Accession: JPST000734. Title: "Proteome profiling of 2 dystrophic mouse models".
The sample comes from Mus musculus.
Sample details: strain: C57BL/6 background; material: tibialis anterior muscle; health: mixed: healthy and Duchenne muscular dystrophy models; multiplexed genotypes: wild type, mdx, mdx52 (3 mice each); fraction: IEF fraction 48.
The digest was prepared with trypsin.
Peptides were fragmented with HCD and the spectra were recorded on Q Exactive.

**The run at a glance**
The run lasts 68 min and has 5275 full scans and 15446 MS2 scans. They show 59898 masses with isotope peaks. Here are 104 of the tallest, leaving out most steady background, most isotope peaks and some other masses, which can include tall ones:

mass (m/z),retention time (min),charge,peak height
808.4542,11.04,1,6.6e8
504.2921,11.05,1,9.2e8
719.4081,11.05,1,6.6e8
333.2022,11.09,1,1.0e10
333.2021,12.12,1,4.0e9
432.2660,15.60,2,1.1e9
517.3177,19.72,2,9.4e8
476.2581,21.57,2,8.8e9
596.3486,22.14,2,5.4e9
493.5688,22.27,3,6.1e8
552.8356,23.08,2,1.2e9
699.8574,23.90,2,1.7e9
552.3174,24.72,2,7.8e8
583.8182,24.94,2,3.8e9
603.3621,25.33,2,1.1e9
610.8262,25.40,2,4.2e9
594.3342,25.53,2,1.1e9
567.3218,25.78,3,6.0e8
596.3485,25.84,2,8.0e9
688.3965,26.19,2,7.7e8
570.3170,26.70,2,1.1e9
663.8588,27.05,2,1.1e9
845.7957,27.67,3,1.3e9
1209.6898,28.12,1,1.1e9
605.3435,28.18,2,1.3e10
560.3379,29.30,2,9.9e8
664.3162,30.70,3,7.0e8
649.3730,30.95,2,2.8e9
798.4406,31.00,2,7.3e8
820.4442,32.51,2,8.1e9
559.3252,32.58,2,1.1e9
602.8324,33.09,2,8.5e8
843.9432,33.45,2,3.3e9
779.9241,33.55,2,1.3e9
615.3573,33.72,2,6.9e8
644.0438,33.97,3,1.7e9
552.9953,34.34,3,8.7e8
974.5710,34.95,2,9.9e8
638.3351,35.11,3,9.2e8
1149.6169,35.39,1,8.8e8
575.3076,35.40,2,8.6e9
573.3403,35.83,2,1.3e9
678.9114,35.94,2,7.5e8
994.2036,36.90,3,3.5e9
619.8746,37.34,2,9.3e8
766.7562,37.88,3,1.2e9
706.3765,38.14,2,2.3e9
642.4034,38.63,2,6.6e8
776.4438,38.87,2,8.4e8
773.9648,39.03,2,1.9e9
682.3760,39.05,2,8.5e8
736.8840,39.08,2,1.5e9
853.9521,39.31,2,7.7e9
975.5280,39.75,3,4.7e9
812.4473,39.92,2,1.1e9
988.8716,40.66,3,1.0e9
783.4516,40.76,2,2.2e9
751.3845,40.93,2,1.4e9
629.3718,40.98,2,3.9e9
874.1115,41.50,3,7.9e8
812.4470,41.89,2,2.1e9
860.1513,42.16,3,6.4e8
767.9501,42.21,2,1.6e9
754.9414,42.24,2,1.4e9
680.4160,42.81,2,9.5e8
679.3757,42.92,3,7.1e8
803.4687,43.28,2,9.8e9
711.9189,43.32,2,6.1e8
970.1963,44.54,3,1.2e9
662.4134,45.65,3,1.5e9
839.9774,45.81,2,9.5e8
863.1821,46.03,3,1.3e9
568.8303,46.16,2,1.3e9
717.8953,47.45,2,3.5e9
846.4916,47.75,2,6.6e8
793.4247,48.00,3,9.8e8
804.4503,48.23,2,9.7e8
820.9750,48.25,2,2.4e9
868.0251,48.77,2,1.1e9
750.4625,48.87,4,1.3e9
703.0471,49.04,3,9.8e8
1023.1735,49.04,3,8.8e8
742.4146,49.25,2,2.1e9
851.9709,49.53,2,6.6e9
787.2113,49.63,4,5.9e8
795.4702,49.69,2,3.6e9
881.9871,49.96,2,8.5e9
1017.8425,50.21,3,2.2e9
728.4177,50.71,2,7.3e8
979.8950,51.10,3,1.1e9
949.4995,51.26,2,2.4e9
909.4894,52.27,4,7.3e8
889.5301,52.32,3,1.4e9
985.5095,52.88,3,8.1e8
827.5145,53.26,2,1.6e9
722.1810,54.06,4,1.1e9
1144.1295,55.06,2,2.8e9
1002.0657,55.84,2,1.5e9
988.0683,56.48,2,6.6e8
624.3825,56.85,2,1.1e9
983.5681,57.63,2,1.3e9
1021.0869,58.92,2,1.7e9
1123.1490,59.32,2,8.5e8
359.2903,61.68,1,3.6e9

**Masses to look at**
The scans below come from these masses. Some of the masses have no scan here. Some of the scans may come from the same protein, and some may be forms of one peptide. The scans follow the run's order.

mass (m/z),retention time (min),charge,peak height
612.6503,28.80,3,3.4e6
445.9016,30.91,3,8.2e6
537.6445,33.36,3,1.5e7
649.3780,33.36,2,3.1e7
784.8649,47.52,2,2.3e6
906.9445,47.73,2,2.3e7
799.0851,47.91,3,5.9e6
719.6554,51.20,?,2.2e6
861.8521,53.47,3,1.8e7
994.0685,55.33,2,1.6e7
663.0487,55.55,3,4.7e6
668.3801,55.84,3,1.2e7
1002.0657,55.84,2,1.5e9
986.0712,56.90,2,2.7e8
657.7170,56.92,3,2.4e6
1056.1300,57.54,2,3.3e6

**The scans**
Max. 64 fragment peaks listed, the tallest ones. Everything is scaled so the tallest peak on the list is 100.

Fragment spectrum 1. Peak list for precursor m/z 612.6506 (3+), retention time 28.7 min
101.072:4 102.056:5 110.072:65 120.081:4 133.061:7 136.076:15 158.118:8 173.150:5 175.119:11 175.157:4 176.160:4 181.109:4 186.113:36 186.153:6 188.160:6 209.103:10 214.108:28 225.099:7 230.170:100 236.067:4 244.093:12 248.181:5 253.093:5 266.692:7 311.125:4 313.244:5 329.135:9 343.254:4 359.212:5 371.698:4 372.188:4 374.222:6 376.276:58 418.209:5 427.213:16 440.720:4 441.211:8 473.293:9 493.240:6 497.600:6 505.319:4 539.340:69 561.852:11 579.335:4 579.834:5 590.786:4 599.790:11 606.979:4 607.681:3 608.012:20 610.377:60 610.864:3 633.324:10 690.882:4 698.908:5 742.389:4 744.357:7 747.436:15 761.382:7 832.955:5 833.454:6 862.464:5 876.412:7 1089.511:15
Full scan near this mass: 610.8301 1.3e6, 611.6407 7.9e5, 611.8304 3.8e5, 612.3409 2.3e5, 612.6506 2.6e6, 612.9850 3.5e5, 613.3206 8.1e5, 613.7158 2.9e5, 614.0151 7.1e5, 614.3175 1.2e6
Best candidate: [+229.1629]-LDQC[+57.0215]K[+100.0160]DHAYK[+229.1629]
Match probability: 0.90
From: Nebulin (Neb, A0A571BF58)
What each peak is: 101.072 [immonium Q]; 110.072 [immonium H]; 136.076 [immonium Y]; 230.170 [cleaved tag]; 343.254 [b1]; 374.222 [y4²⁺]; 376.276 [y1]; 539.340 [y2]; 606.979 [p-NH3³⁺]; 610.377 [y3]; 747.436 [y4]; 862.464 [y5]; 1089.511 [b6]

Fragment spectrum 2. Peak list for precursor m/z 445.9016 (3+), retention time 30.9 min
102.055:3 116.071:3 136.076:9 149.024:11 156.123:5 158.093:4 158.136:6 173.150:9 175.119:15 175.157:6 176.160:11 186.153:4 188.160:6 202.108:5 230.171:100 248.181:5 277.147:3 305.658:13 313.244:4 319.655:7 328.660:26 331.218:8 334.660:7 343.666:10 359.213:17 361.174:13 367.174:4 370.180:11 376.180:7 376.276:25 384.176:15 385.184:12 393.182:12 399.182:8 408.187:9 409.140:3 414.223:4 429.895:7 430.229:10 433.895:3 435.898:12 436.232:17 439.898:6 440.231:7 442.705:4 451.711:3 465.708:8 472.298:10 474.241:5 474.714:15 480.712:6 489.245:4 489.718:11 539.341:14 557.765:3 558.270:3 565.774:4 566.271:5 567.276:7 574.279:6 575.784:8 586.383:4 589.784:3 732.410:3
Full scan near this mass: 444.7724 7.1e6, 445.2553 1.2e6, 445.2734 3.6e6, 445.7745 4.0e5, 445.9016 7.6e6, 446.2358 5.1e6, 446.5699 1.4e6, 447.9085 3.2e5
Best candidate: [+229.1629]-EIASEYK[+229.1629] plus a calcium ion in place of two protons (+37.947 Da), site not determined
Match probability: 0.50
From: Nebulin (Neb, A0A571BF58), if the peptide is right
What each peak is: 102.055 [immonium E]; 136.076 [immonium Y]; 230.171 [cleaved tag]; 331.218 [a1]; 359.213 [b1]; 376.276 [y1]; 439.898 [p-H2O³⁺]; 440.231 [p-H2O³⁺ isotope]; 472.298 [b2]; 489.245 [y6²⁺]; 539.341 [y2]

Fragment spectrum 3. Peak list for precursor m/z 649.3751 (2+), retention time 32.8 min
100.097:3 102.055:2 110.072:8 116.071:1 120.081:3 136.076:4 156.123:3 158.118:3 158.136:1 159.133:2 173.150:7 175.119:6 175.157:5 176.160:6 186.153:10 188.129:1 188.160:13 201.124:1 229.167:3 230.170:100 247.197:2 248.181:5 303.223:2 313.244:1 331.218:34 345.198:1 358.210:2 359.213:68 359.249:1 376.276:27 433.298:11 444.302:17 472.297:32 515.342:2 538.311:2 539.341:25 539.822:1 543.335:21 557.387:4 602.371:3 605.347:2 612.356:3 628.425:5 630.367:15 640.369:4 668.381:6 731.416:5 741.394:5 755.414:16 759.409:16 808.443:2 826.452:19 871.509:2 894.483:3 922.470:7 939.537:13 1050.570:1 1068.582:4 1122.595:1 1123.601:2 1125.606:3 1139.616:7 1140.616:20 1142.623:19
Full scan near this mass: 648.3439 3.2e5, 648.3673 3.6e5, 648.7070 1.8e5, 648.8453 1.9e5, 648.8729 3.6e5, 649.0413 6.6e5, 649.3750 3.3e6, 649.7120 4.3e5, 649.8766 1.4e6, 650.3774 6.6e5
Best candidate: [+229.1629]-EIASEYK[+229.1629]
Match probability: 0.99
From: Nebulin (Neb, A0A571BF58)
What each peak is: 102.055 [immonium E]; 136.076 [immonium Y]; 230.170 [cleaved tag]; 331.218 [a1]; 359.213 [b1]; 359.249 [y1-NH3]; 376.276 [y1]; 444.302 [a2]; 472.297 [b2]; 515.342 [a3]; 539.341 [y2]; 543.335 [b3]; 602.371 [a4]; 612.356 [b4-H2O]; 630.367 [b4]; 640.369 [p-H2O²⁺]; 668.381 [y3]; 731.416 [a5]; 741.394 [b5-H2O]; 755.414 [y4]; 759.409 [b5]; 808.443 [y5-H2O]; 826.452 [y5]; 894.483 [a6]; 922.470 [b6]; 939.537 [y6]

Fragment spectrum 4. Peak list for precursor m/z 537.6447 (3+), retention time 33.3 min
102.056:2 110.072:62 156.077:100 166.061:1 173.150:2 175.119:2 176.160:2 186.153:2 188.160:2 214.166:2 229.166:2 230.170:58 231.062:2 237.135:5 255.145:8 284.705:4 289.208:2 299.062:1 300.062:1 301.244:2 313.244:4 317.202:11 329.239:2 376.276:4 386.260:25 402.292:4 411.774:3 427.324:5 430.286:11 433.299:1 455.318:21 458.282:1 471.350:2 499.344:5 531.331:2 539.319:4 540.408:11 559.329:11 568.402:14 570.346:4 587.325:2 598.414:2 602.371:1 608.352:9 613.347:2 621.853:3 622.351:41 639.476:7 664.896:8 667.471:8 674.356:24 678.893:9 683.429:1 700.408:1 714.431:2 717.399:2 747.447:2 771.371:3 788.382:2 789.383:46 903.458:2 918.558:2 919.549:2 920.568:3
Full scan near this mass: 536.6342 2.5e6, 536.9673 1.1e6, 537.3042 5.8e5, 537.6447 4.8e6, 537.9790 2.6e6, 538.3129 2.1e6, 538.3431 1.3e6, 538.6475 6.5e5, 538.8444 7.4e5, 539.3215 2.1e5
Best candidate: [+229.1629]-SLEDDPK[+229.1629]LVH
Match probability: 0.99
From: Nebulin (Neb, A0A571BF58)
What each peak is: 102.056 [immonium E]; 110.072 [immonium H]; 156.077 [y1]; 230.170 [cleaved tag]; 231.062 [internal DD]; 237.135 [y2-H2O]; 255.145 [y2]; 289.208 [a1]; 317.202 [b1]; 402.292 [a2]; 411.774 [y5²⁺]; 427.324 [internal PK[+229.1629]-CO]; 430.286 [b2]; 455.318 [internal PK[+229.1629]]; 471.350 [internal K[+229.1629]L]; 531.331 [a3]; 559.329 [b3]; 568.402 [internal PK[+229.1629]L]; 570.346 [internal DPK[+229.1629]]; 613.347 [b7-H2O²⁺]; 622.351 [b7²⁺]; 667.471 [internal PK[+229.1629]LV]; 674.356 [b4]; 678.893 [b8²⁺]; 683.429 [internal DPK[+229.1629]L]; 771.371 [b5-H2O]; 789.383 [b5]; 919.549 [y6-H2O]

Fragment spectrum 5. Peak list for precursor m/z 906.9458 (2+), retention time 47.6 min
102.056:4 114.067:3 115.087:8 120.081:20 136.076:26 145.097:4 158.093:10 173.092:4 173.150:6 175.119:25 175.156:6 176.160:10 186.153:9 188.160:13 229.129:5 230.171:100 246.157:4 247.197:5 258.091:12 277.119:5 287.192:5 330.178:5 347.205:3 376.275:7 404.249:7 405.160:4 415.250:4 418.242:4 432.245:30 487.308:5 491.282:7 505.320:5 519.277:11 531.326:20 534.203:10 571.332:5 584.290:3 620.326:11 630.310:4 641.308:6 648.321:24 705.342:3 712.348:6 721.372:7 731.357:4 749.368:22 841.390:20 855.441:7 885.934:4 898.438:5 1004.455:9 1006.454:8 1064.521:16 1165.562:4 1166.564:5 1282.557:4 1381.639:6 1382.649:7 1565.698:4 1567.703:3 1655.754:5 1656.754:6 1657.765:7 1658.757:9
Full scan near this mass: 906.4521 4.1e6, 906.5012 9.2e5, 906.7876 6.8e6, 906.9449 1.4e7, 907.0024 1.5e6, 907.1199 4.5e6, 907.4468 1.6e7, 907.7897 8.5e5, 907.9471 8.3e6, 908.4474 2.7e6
Best candidate: [+229.1629]-W[+15.9949]SETPC[+57.0215]FEIATAR
Match probability: 0.90
From: Nebulin (Neb, A0A571BF58)
What each peak is: 102.056 [immonium E]; 120.081 [immonium F]; 145.097 [internal AT-CO]; 158.093 [y1-NH3]; 173.092 [internal AT]; 175.119 [y1]; 229.129 [y2-NH3]; 230.171 [cleaved tag]; 246.157 [y2]; 258.091 [internal PC[+57.0215]]; 277.119 [internal FE]; 330.178 [y3-NH3]; 347.205 [y3]; 404.249 [a1]; 405.160 [internal PC[+57.0215]F]; 418.242 [y4]; 432.245 [b1]; 491.282 [a2]; 519.277 [b2]; 531.326 [y5]; 534.203 [internal PC[+57.0215]FE]; 620.326 [a3]; 630.310 [b3-H2O]; 648.321 [b3]; 721.372 [a4]; 731.357 [b4-H2O]; 749.368 [b4]; 898.438 [p-NH3²⁺]; 1006.454 [b6]; 1064.521 [y9]; 1165.562 [y10]; 1166.564 [y10 isotope]; 1282.557 [b8]; 1381.639 [y12]; 1382.649 [y12 isotope]

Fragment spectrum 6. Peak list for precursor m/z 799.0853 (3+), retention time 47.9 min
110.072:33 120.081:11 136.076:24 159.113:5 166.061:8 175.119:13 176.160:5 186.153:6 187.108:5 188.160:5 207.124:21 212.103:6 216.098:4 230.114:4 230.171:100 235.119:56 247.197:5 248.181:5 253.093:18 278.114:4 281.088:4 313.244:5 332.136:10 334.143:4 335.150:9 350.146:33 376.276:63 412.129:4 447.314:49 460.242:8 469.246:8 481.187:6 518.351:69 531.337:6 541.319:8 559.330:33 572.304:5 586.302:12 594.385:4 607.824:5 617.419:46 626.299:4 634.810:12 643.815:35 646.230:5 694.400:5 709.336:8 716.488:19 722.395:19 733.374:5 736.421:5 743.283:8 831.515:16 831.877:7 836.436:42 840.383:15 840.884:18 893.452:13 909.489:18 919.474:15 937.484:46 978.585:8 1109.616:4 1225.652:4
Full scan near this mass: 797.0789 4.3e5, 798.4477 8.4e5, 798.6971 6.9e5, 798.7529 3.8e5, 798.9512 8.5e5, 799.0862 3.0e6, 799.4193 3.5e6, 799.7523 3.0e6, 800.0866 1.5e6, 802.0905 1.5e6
Best candidate: [+229.1629]-TK[+100.0160]YNTPHDMFDVVAAK[+229.1629]
Match probability: 0.90
From: Nebulin (Neb, A0A571BF58)
What each peak is: 110.072 [immonium H]; 120.081 [immonium F]; 136.076 [immonium Y]; 207.124 [internal PH-CO]; 216.098 [internal NT]; 230.171 [cleaved tag]; 235.119 [internal PH]; 253.093 [internal HD]; 278.114 [internal YN]; 350.146 [internal PHD]; 376.276 [y1]; 447.314 [y2]; 460.242 [b5-H2O²⁺]; 469.246 [b5²⁺]; 481.187 [internal PHDM]; 518.351 [y3]; 531.337 [a2]; 541.319 [b2-H2O]; 559.330 [b2]; 586.302 [b7²⁺]; 617.419 [y4]; 634.810 [b8-H2O²⁺]; 643.815 [b8²⁺]; 694.400 [a3]; 709.336 [b9²⁺]; 716.488 [y5]; 722.395 [b3]; 743.283 [internal PHDMFD]; 831.515 [y6]; 831.877 [b11-NH3²⁺]; 836.436 [b4]; 840.383 [b11²⁺]; 840.884 [b11²⁺ isotope]; 909.489 [a5]; 919.474 [b5-H2O]; 937.484 [b5]; 978.585 [y7]; 1109.616 [y8]

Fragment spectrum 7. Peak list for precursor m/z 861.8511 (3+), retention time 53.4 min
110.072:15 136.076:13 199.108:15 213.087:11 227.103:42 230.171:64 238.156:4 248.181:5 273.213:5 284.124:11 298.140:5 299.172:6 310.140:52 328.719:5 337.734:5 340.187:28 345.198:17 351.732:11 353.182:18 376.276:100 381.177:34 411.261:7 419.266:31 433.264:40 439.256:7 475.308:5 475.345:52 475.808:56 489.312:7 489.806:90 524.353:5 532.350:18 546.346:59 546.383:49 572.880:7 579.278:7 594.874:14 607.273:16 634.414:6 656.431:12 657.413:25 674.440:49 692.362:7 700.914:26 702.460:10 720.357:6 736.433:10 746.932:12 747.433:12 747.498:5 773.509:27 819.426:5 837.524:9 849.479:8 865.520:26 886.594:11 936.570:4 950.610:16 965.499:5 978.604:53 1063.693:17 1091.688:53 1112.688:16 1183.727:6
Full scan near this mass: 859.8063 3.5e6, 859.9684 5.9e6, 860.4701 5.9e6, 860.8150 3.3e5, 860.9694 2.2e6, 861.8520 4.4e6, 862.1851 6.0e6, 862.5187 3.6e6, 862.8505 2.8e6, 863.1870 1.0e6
Best candidate: [+229.1629]-DK[+229.1629]YLLPPDAPELVQAVK[+229.1629]
Match probability: 0.99
From: Nebulin (Neb, A0A571BF58)
What each peak is: 136.076 [immonium Y]; 199.108 [internal PE-CO]; 213.087 [internal PD]; 227.103 [internal PE]; 230.171 [cleaved tag]; 284.124 [internal PDA]; 298.140 [internal APE]; 299.172 [internal VQA]; 310.140 [internal PPD]; 340.187 [internal PEL]; 345.198 [b1]; 351.732 [b2²⁺]; 376.276 [y1]; 381.177 [internal PPDA]; 433.264 [b3²⁺]; 439.256 [internal PELV]; 475.345 [y2]; 489.806 [b4²⁺]; 546.346 [b5²⁺]; 546.383 [y3]; 594.874 [b6²⁺]; 607.273 [internal PPDAPE]; 634.414 [internal K[+229.1629]YL]; 656.431 [y4-H2O]; 657.413 [y4-NH3]; 674.440 [y4]; 700.914 [b8²⁺]; 702.460 [b2]; 736.433 [b9²⁺]; 746.932 [y12²⁺]; 747.433 [y12²⁺ isotope]; 747.498 [internal K[+229.1629]YLL]; 773.509 [y5]; 837.524 [a3]; 849.479 [b11²⁺]; 865.520 [b3]; 886.594 [y6]; 950.610 [a4]; 978.604 [b4]; 1063.693 [a5]; 1091.688 [b5]; 1112.688 [y8]; 1183.727 [y9]

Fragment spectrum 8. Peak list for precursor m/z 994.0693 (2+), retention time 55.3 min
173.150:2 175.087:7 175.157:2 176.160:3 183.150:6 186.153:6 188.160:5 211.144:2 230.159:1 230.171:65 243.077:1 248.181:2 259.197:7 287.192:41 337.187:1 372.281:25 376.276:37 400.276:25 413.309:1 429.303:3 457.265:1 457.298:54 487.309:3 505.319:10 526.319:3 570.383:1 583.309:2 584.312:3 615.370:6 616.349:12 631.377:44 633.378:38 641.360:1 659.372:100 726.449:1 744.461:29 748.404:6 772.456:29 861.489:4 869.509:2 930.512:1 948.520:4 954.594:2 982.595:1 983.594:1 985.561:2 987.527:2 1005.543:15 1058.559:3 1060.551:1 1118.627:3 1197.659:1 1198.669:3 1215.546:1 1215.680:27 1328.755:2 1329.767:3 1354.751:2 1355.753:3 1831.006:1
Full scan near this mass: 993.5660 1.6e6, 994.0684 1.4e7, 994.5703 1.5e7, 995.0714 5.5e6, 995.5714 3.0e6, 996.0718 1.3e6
Best candidate: [+229.1629]-GIGW[+15.9949]IPIGSLDQEK[+229.1629]
Match probability: 0.90
From: Nebulin (Neb, A0A571BF58)
What each peak is: 183.150 [internal IP-CO]; 211.144 [internal IP]; 230.171 [cleaved tag]; 259.197 [a1]; 287.192 [b1]; 372.281 [a2]; 376.276 [y1]; 400.276 [b2]; 429.303 [a3]; 457.298 [b3]; 487.309 [y2-H2O]; 505.319 [y2]; 583.309 [internal PIGSLD]; 615.370 [y3-H2O]; 616.349 [y3-NH3]; 631.377 [a4]; 633.378 [y3]; 641.360 [b4-H2O]; 659.372 [b4]; 744.461 [a5]; 748.404 [y4]; 772.456 [b5]; 861.489 [y5]; 869.509 [b6]; 930.512 [y6-H2O]; 948.520 [y6]; 954.594 [a7]; 982.595 [b7]; 983.594 [b7 isotope]; 985.561 [p-NH3²⁺]; 987.527 [y7-H2O]; 1005.543 [y7]; 1118.627 [y8]; 1197.659 [y9-H2O]; 1215.680 [y9]; 1328.755 [y10]; 1329.767 [y10 isotope]; 1354.751 [b11]; 1355.753 [b11 isotope]

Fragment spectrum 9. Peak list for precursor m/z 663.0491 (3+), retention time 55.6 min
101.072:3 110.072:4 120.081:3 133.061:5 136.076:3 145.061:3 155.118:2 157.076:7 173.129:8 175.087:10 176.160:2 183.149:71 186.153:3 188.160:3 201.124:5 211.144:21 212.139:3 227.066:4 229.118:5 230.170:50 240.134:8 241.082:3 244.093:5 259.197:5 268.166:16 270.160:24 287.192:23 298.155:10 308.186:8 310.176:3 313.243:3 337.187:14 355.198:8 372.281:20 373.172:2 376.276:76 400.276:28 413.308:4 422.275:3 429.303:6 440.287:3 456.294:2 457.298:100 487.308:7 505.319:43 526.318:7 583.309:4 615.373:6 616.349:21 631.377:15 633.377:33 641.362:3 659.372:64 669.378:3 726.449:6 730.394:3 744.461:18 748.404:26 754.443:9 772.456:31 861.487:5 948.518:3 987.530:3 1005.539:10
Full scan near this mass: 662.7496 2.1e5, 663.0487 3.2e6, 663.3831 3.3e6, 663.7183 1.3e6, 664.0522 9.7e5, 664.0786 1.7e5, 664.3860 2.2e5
The same neutral mass as scan 8, at another charge and at about the same time. Recurring here: that scan's b5, y1, y2, y3, y4, y5, y6 and y7.
Best candidate: [+229.1629]-GIGW[+15.9949]IPIGSLDQEK[+229.1629]
Match probability: 0.90
From: Nebulin (Neb, A0A571BF58)
What each peak is: 101.072 [immonium Q]; 145.061 [internal GS]; 173.129 [internal SL-CO]; 183.149 [internal IP-CO]; 201.124 [internal SL]; 211.144 [internal IP]; 229.118 [internal LD]; 230.170 [cleaved tag]; 244.093 [internal DQ]; 259.197 [a1]; 268.166 [internal PIG]; 287.192 [b1]; 308.186 [y3-H2O²⁺]; 355.198 [internal PIGS]; 372.281 [a2]; 373.172 [internal GSLD]; 376.276 [y1]; 400.276 [b2]; 429.303 [a3]; 457.298 [b3]; 487.308 [y2-H2O]; 505.319 [y2]; 583.309 [internal PIGSLD]; 616.349 [y3-NH3]; 631.377 [a4]; 633.377 [y3]; 641.362 [b4-H2O]; 659.372 [b4]; 730.394 [y4-H2O]; 744.461 [a5]; 748.404 [y4]; 754.443 [b5-H2O]; 772.456 [b5]; 861.487 [y5]; 948.518 [y6]; 987.530 [y7-H2O]; 1005.539 [y7]

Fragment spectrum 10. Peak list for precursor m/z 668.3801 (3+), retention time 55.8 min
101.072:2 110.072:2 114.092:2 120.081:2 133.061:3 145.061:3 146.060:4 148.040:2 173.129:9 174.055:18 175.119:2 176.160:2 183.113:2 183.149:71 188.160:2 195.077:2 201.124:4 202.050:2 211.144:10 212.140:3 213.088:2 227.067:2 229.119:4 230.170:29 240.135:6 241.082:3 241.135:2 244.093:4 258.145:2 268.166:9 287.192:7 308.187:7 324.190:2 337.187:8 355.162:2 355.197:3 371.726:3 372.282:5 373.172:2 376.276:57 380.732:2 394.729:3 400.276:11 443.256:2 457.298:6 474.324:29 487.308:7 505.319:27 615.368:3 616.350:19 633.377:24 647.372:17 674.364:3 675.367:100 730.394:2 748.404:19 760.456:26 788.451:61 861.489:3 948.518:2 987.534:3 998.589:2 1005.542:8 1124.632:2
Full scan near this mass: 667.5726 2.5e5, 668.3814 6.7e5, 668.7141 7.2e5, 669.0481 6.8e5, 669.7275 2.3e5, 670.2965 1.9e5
Relative to scan 9, the neutral mass is about 15.99 Da heavier. Recurring here: scan 9's b3, y1, y2, y3, y4, y5, y6 and y7. Shifted by that mass: that scan's b4 to 675.367, b5 to 788.451.
Best candidate: [+229.1629]-GIGW[+31.9898]IPIGSLDQEK[+229.1629]
Match probability: 0.90
From: Nebulin (Neb, A0A571BF58)
What each peak is: 101.072 [immonium Q]; 145.061 [internal GS]; 173.129 [internal SL-CO]; 183.113 [internal SL-H2O]; 183.149 [internal IP-CO]; 201.124 [internal SL]; 211.144 [internal IP]; 229.119 [internal LD]; 230.170 [cleaved tag]; 240.135 [internal IGS-H2O]; 244.093 [internal DQ]; 258.145 [internal IGS]; 268.166 [internal PIG]; 287.192 [b1]; 308.187 [y3-H2O²⁺]; 355.197 [internal PIGS]; 372.282 [a2]; 373.172 [internal GSLD]; 376.276 [y1]; 400.276 [b2]; 457.298 [b3]; 487.308 [y2-H2O]; 505.319 [y2]; 615.368 [y3-H2O]; 616.350 [y3-NH3]; 633.377 [y3]; 647.372 [a4]; 675.367 [b4]; 730.394 [y4-H2O]; 748.404 [y4]; 760.456 [a5]; 788.451 [b5]; 861.489 [y5]; 948.518 [y6]; 987.534 [y7-H2O]; 998.589 [b7]; 1005.542 [y7]; 1124.632 [b9-H2O]

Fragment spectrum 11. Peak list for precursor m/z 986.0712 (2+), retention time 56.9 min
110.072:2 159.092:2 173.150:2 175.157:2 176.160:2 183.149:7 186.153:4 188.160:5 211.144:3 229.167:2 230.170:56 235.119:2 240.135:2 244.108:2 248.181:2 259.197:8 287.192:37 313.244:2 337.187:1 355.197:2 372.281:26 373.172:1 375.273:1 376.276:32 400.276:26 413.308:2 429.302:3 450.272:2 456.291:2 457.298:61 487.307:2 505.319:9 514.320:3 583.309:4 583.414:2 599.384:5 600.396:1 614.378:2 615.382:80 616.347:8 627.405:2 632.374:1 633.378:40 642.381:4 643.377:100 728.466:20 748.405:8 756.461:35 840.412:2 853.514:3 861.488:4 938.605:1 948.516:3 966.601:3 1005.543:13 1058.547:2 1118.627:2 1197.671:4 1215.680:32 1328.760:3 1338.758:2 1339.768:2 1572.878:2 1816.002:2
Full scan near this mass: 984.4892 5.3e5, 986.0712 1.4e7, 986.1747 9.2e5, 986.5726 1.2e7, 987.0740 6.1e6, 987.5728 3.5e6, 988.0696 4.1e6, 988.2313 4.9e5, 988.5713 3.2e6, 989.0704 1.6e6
Relative to scan 8, this peptide measures about 16.00 Da lighter. Recurring here: scan 8's y3, y4, y5, y6, y7, y8, y9 and y10. Shifted by that mass: scan 8's b4 to 643.377, b5 to 756.461, b6 to 853.514, b7 to 966.601, b11 to 1338.758.
Best candidate: [+229.1629]-GIGWIPIGSLDQEK[+229.1629]
Match probability: 0.99
From: Nebulin (Neb, A0A571BF58)
What each peak is: 159.092 [immonium W]; 183.149 [internal IP-CO]; 211.144 [internal IP]; 230.170 [cleaved tag]; 244.108 [internal GW]; 259.197 [a1]; 287.192 [b1]; 355.197 [internal PIGS]; 372.281 [a2]; 373.172 [internal GSLD]; 376.276 [y1]; 400.276 [b2]; 429.302 [a3]; 457.298 [b3]; 487.307 [y2-H2O]; 505.319 [y2]; 583.309 [internal PIGSLD]; 615.382 [a4]; 616.347 [y3-NH3]; 633.378 [y3]; 643.377 [b4]; 728.466 [a5]; 748.405 [y4]; 756.461 [b5]; 853.514 [b6]; 861.488 [y5]; 938.605 [a7]; 948.516 [y6]; 966.601 [b7]; 1005.543 [y7]; 1118.627 [y8]; 1197.671 [y9-H2O]; 1215.680 [y9]; 1328.760 [y10]; 1338.758 [b11]; 1339.768 [b11 isotope]

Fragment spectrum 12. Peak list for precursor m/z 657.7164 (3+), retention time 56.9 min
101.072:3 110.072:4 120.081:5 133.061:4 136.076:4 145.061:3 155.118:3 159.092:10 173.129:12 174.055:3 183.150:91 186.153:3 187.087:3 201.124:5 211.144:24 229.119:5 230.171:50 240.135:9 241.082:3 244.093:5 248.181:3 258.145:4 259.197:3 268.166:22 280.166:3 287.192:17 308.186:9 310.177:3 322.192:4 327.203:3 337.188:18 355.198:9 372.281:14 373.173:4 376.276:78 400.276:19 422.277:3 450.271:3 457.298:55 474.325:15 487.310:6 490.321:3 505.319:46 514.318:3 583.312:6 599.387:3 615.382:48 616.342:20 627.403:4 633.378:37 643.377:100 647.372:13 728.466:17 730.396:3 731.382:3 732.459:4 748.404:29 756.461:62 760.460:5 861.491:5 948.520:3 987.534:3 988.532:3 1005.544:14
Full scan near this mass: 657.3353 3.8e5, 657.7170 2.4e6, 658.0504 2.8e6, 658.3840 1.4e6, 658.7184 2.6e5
Same neutral mass as scan 11, at another charge and at about the same time. Recurring here: scan 11's b5, y1, y2, y3, y4, y5, y6 and y7.
Best candidate: [+229.1629]-GIGWIPIGSLDQEK[+229.1629]
Match probability: 0.99
From: Nebulin (Neb, A0A571BF58)
What each peak is: 101.072 [immonium Q]; 145.061 [internal GS]; 159.092 [immonium W]; 173.129 [internal SL-CO]; 183.150 [internal IP-CO]; 201.124 [internal SL]; 211.144 [internal IP]; 229.119 [internal LD]; 230.171 [cleaved tag]; 240.135 [internal IGS-H2O]; 244.093 [internal DQ]; 258.145 [internal IGS]; 259.197 [a1]; 268.166 [internal PIG]; 287.192 [b1]; 308.186 [y3-H2O²⁺]; 355.198 [internal PIGS]; 372.281 [a2]; 373.173 [internal GSLD]; 376.276 [y1]; 400.276 [b2]; 457.298 [b3]; 487.310 [y2-H2O]; 505.319 [y2]; 583.312 [internal PIGSLD]; 615.382 [a4]; 633.378 [y3]; 643.377 [b4]; 728.466 [a5]; 730.396 [y4-H2O]; 731.382 [y4-NH3]; 748.404 [y4]; 756.461 [b5]; 861.491 [y5]; 948.520 [y6]; 987.534 [y7-H2O]; 988.532 [y7-H2O isotope]; 1005.544 [y7]

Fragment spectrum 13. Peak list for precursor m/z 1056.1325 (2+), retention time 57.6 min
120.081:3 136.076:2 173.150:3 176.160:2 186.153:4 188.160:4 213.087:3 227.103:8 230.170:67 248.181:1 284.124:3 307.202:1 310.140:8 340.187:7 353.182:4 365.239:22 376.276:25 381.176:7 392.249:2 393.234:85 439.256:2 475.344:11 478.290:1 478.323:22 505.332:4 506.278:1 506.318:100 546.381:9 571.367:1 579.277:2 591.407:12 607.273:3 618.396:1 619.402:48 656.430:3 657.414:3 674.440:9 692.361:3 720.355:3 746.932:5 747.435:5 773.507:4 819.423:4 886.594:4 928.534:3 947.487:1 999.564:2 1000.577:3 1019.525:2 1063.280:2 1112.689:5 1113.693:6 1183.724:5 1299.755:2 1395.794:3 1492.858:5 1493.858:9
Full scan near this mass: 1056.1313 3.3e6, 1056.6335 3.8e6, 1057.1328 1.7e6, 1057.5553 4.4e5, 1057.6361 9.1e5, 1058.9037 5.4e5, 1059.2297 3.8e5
Compared with scan 7, this peptide measures about 472.28 Da lighter. Shared peaks include that scan's y2, y3, y4, y5, y6, y8, y9 and y12²⁺. Shifted by that mass: scan 7's b3 to 393.234 (b1 here), b4 to 506.318 (b2 here), b5 to 619.402 (b3 here).
Best candidate: [+229.1629]-YLLPPDAPELVQAVK[+229.1629]
Match probability: 0.99
From: Nebulin (Neb, A0A571BF58)
What each peak is: 136.076 [immonium Y]; 213.087 [internal PD]; 227.103 [internal PE]; 230.170 [cleaved tag]; 284.124 [internal PDA]; 310.140 [internal PPD]; 340.187 [internal PEL]; 365.239 [a1]; 376.276 [y1]; 381.176 [internal PPDA]; 393.234 [b1]; 439.256 [internal PELV]; 475.344 [y2]; 478.323 [a2]; 506.318 [b2]; 546.381 [y3]; 591.407 [a3]; 607.273 [internal PPDAPE]; 619.402 [b3]; 656.430 [y4-H2O]; 657.414 [y4-NH3]; 674.440 [y4]; 746.932 [y12²⁺]; 747.435 [y12²⁺ isotope]; 773.507 [y5]; 886.594 [y6]; 928.534 [b6]; 999.564 [b7]; 1112.689 [y8]; 1113.693 [y8 isotope]; 1183.724 [y9]; 1395.794 [y11]; 1492.858 [y12]; 1493.858 [y12 isotope]

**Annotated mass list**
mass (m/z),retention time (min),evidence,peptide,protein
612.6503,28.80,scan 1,[+229.1629]-LDQC[+57.0215]K[+100.0160]DHAYK[+229.1629],Neb
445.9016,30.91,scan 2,[+229.1629]-EIASEYK[+229.1629] with a calcium ion in place of two protons (+37.947 Da) (unlocalised) (uncertain),"Neb, if the peptide is right"
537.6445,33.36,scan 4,[+229.1629]-SLEDDPK[+229.1629]LVH,Neb
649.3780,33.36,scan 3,[+229.1629]-EIASEYK[+229.1629],Neb
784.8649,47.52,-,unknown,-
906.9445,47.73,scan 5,[+229.1629]-W[+15.9949]SETPC[+57.0215]FEIATAR,Neb
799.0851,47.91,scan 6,[+229.1629]-TK[+100.0160]YNTPHDMFDVVAAK[+229.1629],Neb
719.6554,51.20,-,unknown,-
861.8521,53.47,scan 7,[+229.1629]-DK[+229.1629]YLLPPDAPELVQAVK[+229.1629],Neb
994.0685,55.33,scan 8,[+229.1629]-GIGW[+15.9949]IPIGSLDQEK[+229.1629],Neb
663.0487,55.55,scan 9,[+229.1629]-GIGW[+15.9949]IPIGSLDQEK[+229.1629],Neb
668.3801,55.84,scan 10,[+229.1629]-GIGW[+31.9898]IPIGSLDQEK[+229.1629],Neb
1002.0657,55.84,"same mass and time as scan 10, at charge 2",[+229.1629]-GIGW[+31.9898]IPIGSLDQEK[+229.1629],Neb
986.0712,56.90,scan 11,[+229.1629]-GIGWIPIGSLDQEK[+229.1629],Neb
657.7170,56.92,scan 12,[+229.1629]-GIGWIPIGSLDQEK[+229.1629],Neb
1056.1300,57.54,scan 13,[+229.1629]-YLLPPDAPELVQAVK[+229.1629],Neb

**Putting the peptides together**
- Scans 1, 3, 4, 5, 6, 7, 8, 9, 10, 11, 12 and 13: 8 peptides of Nebulin (Neb, A0A571BF58). These scans cover residues 176-192, 284-296, 480-489, 1130-1145, 1197-1210, 1831-1840 and 2539-2545 of its 7523 residues. Scan 2 may belong here too.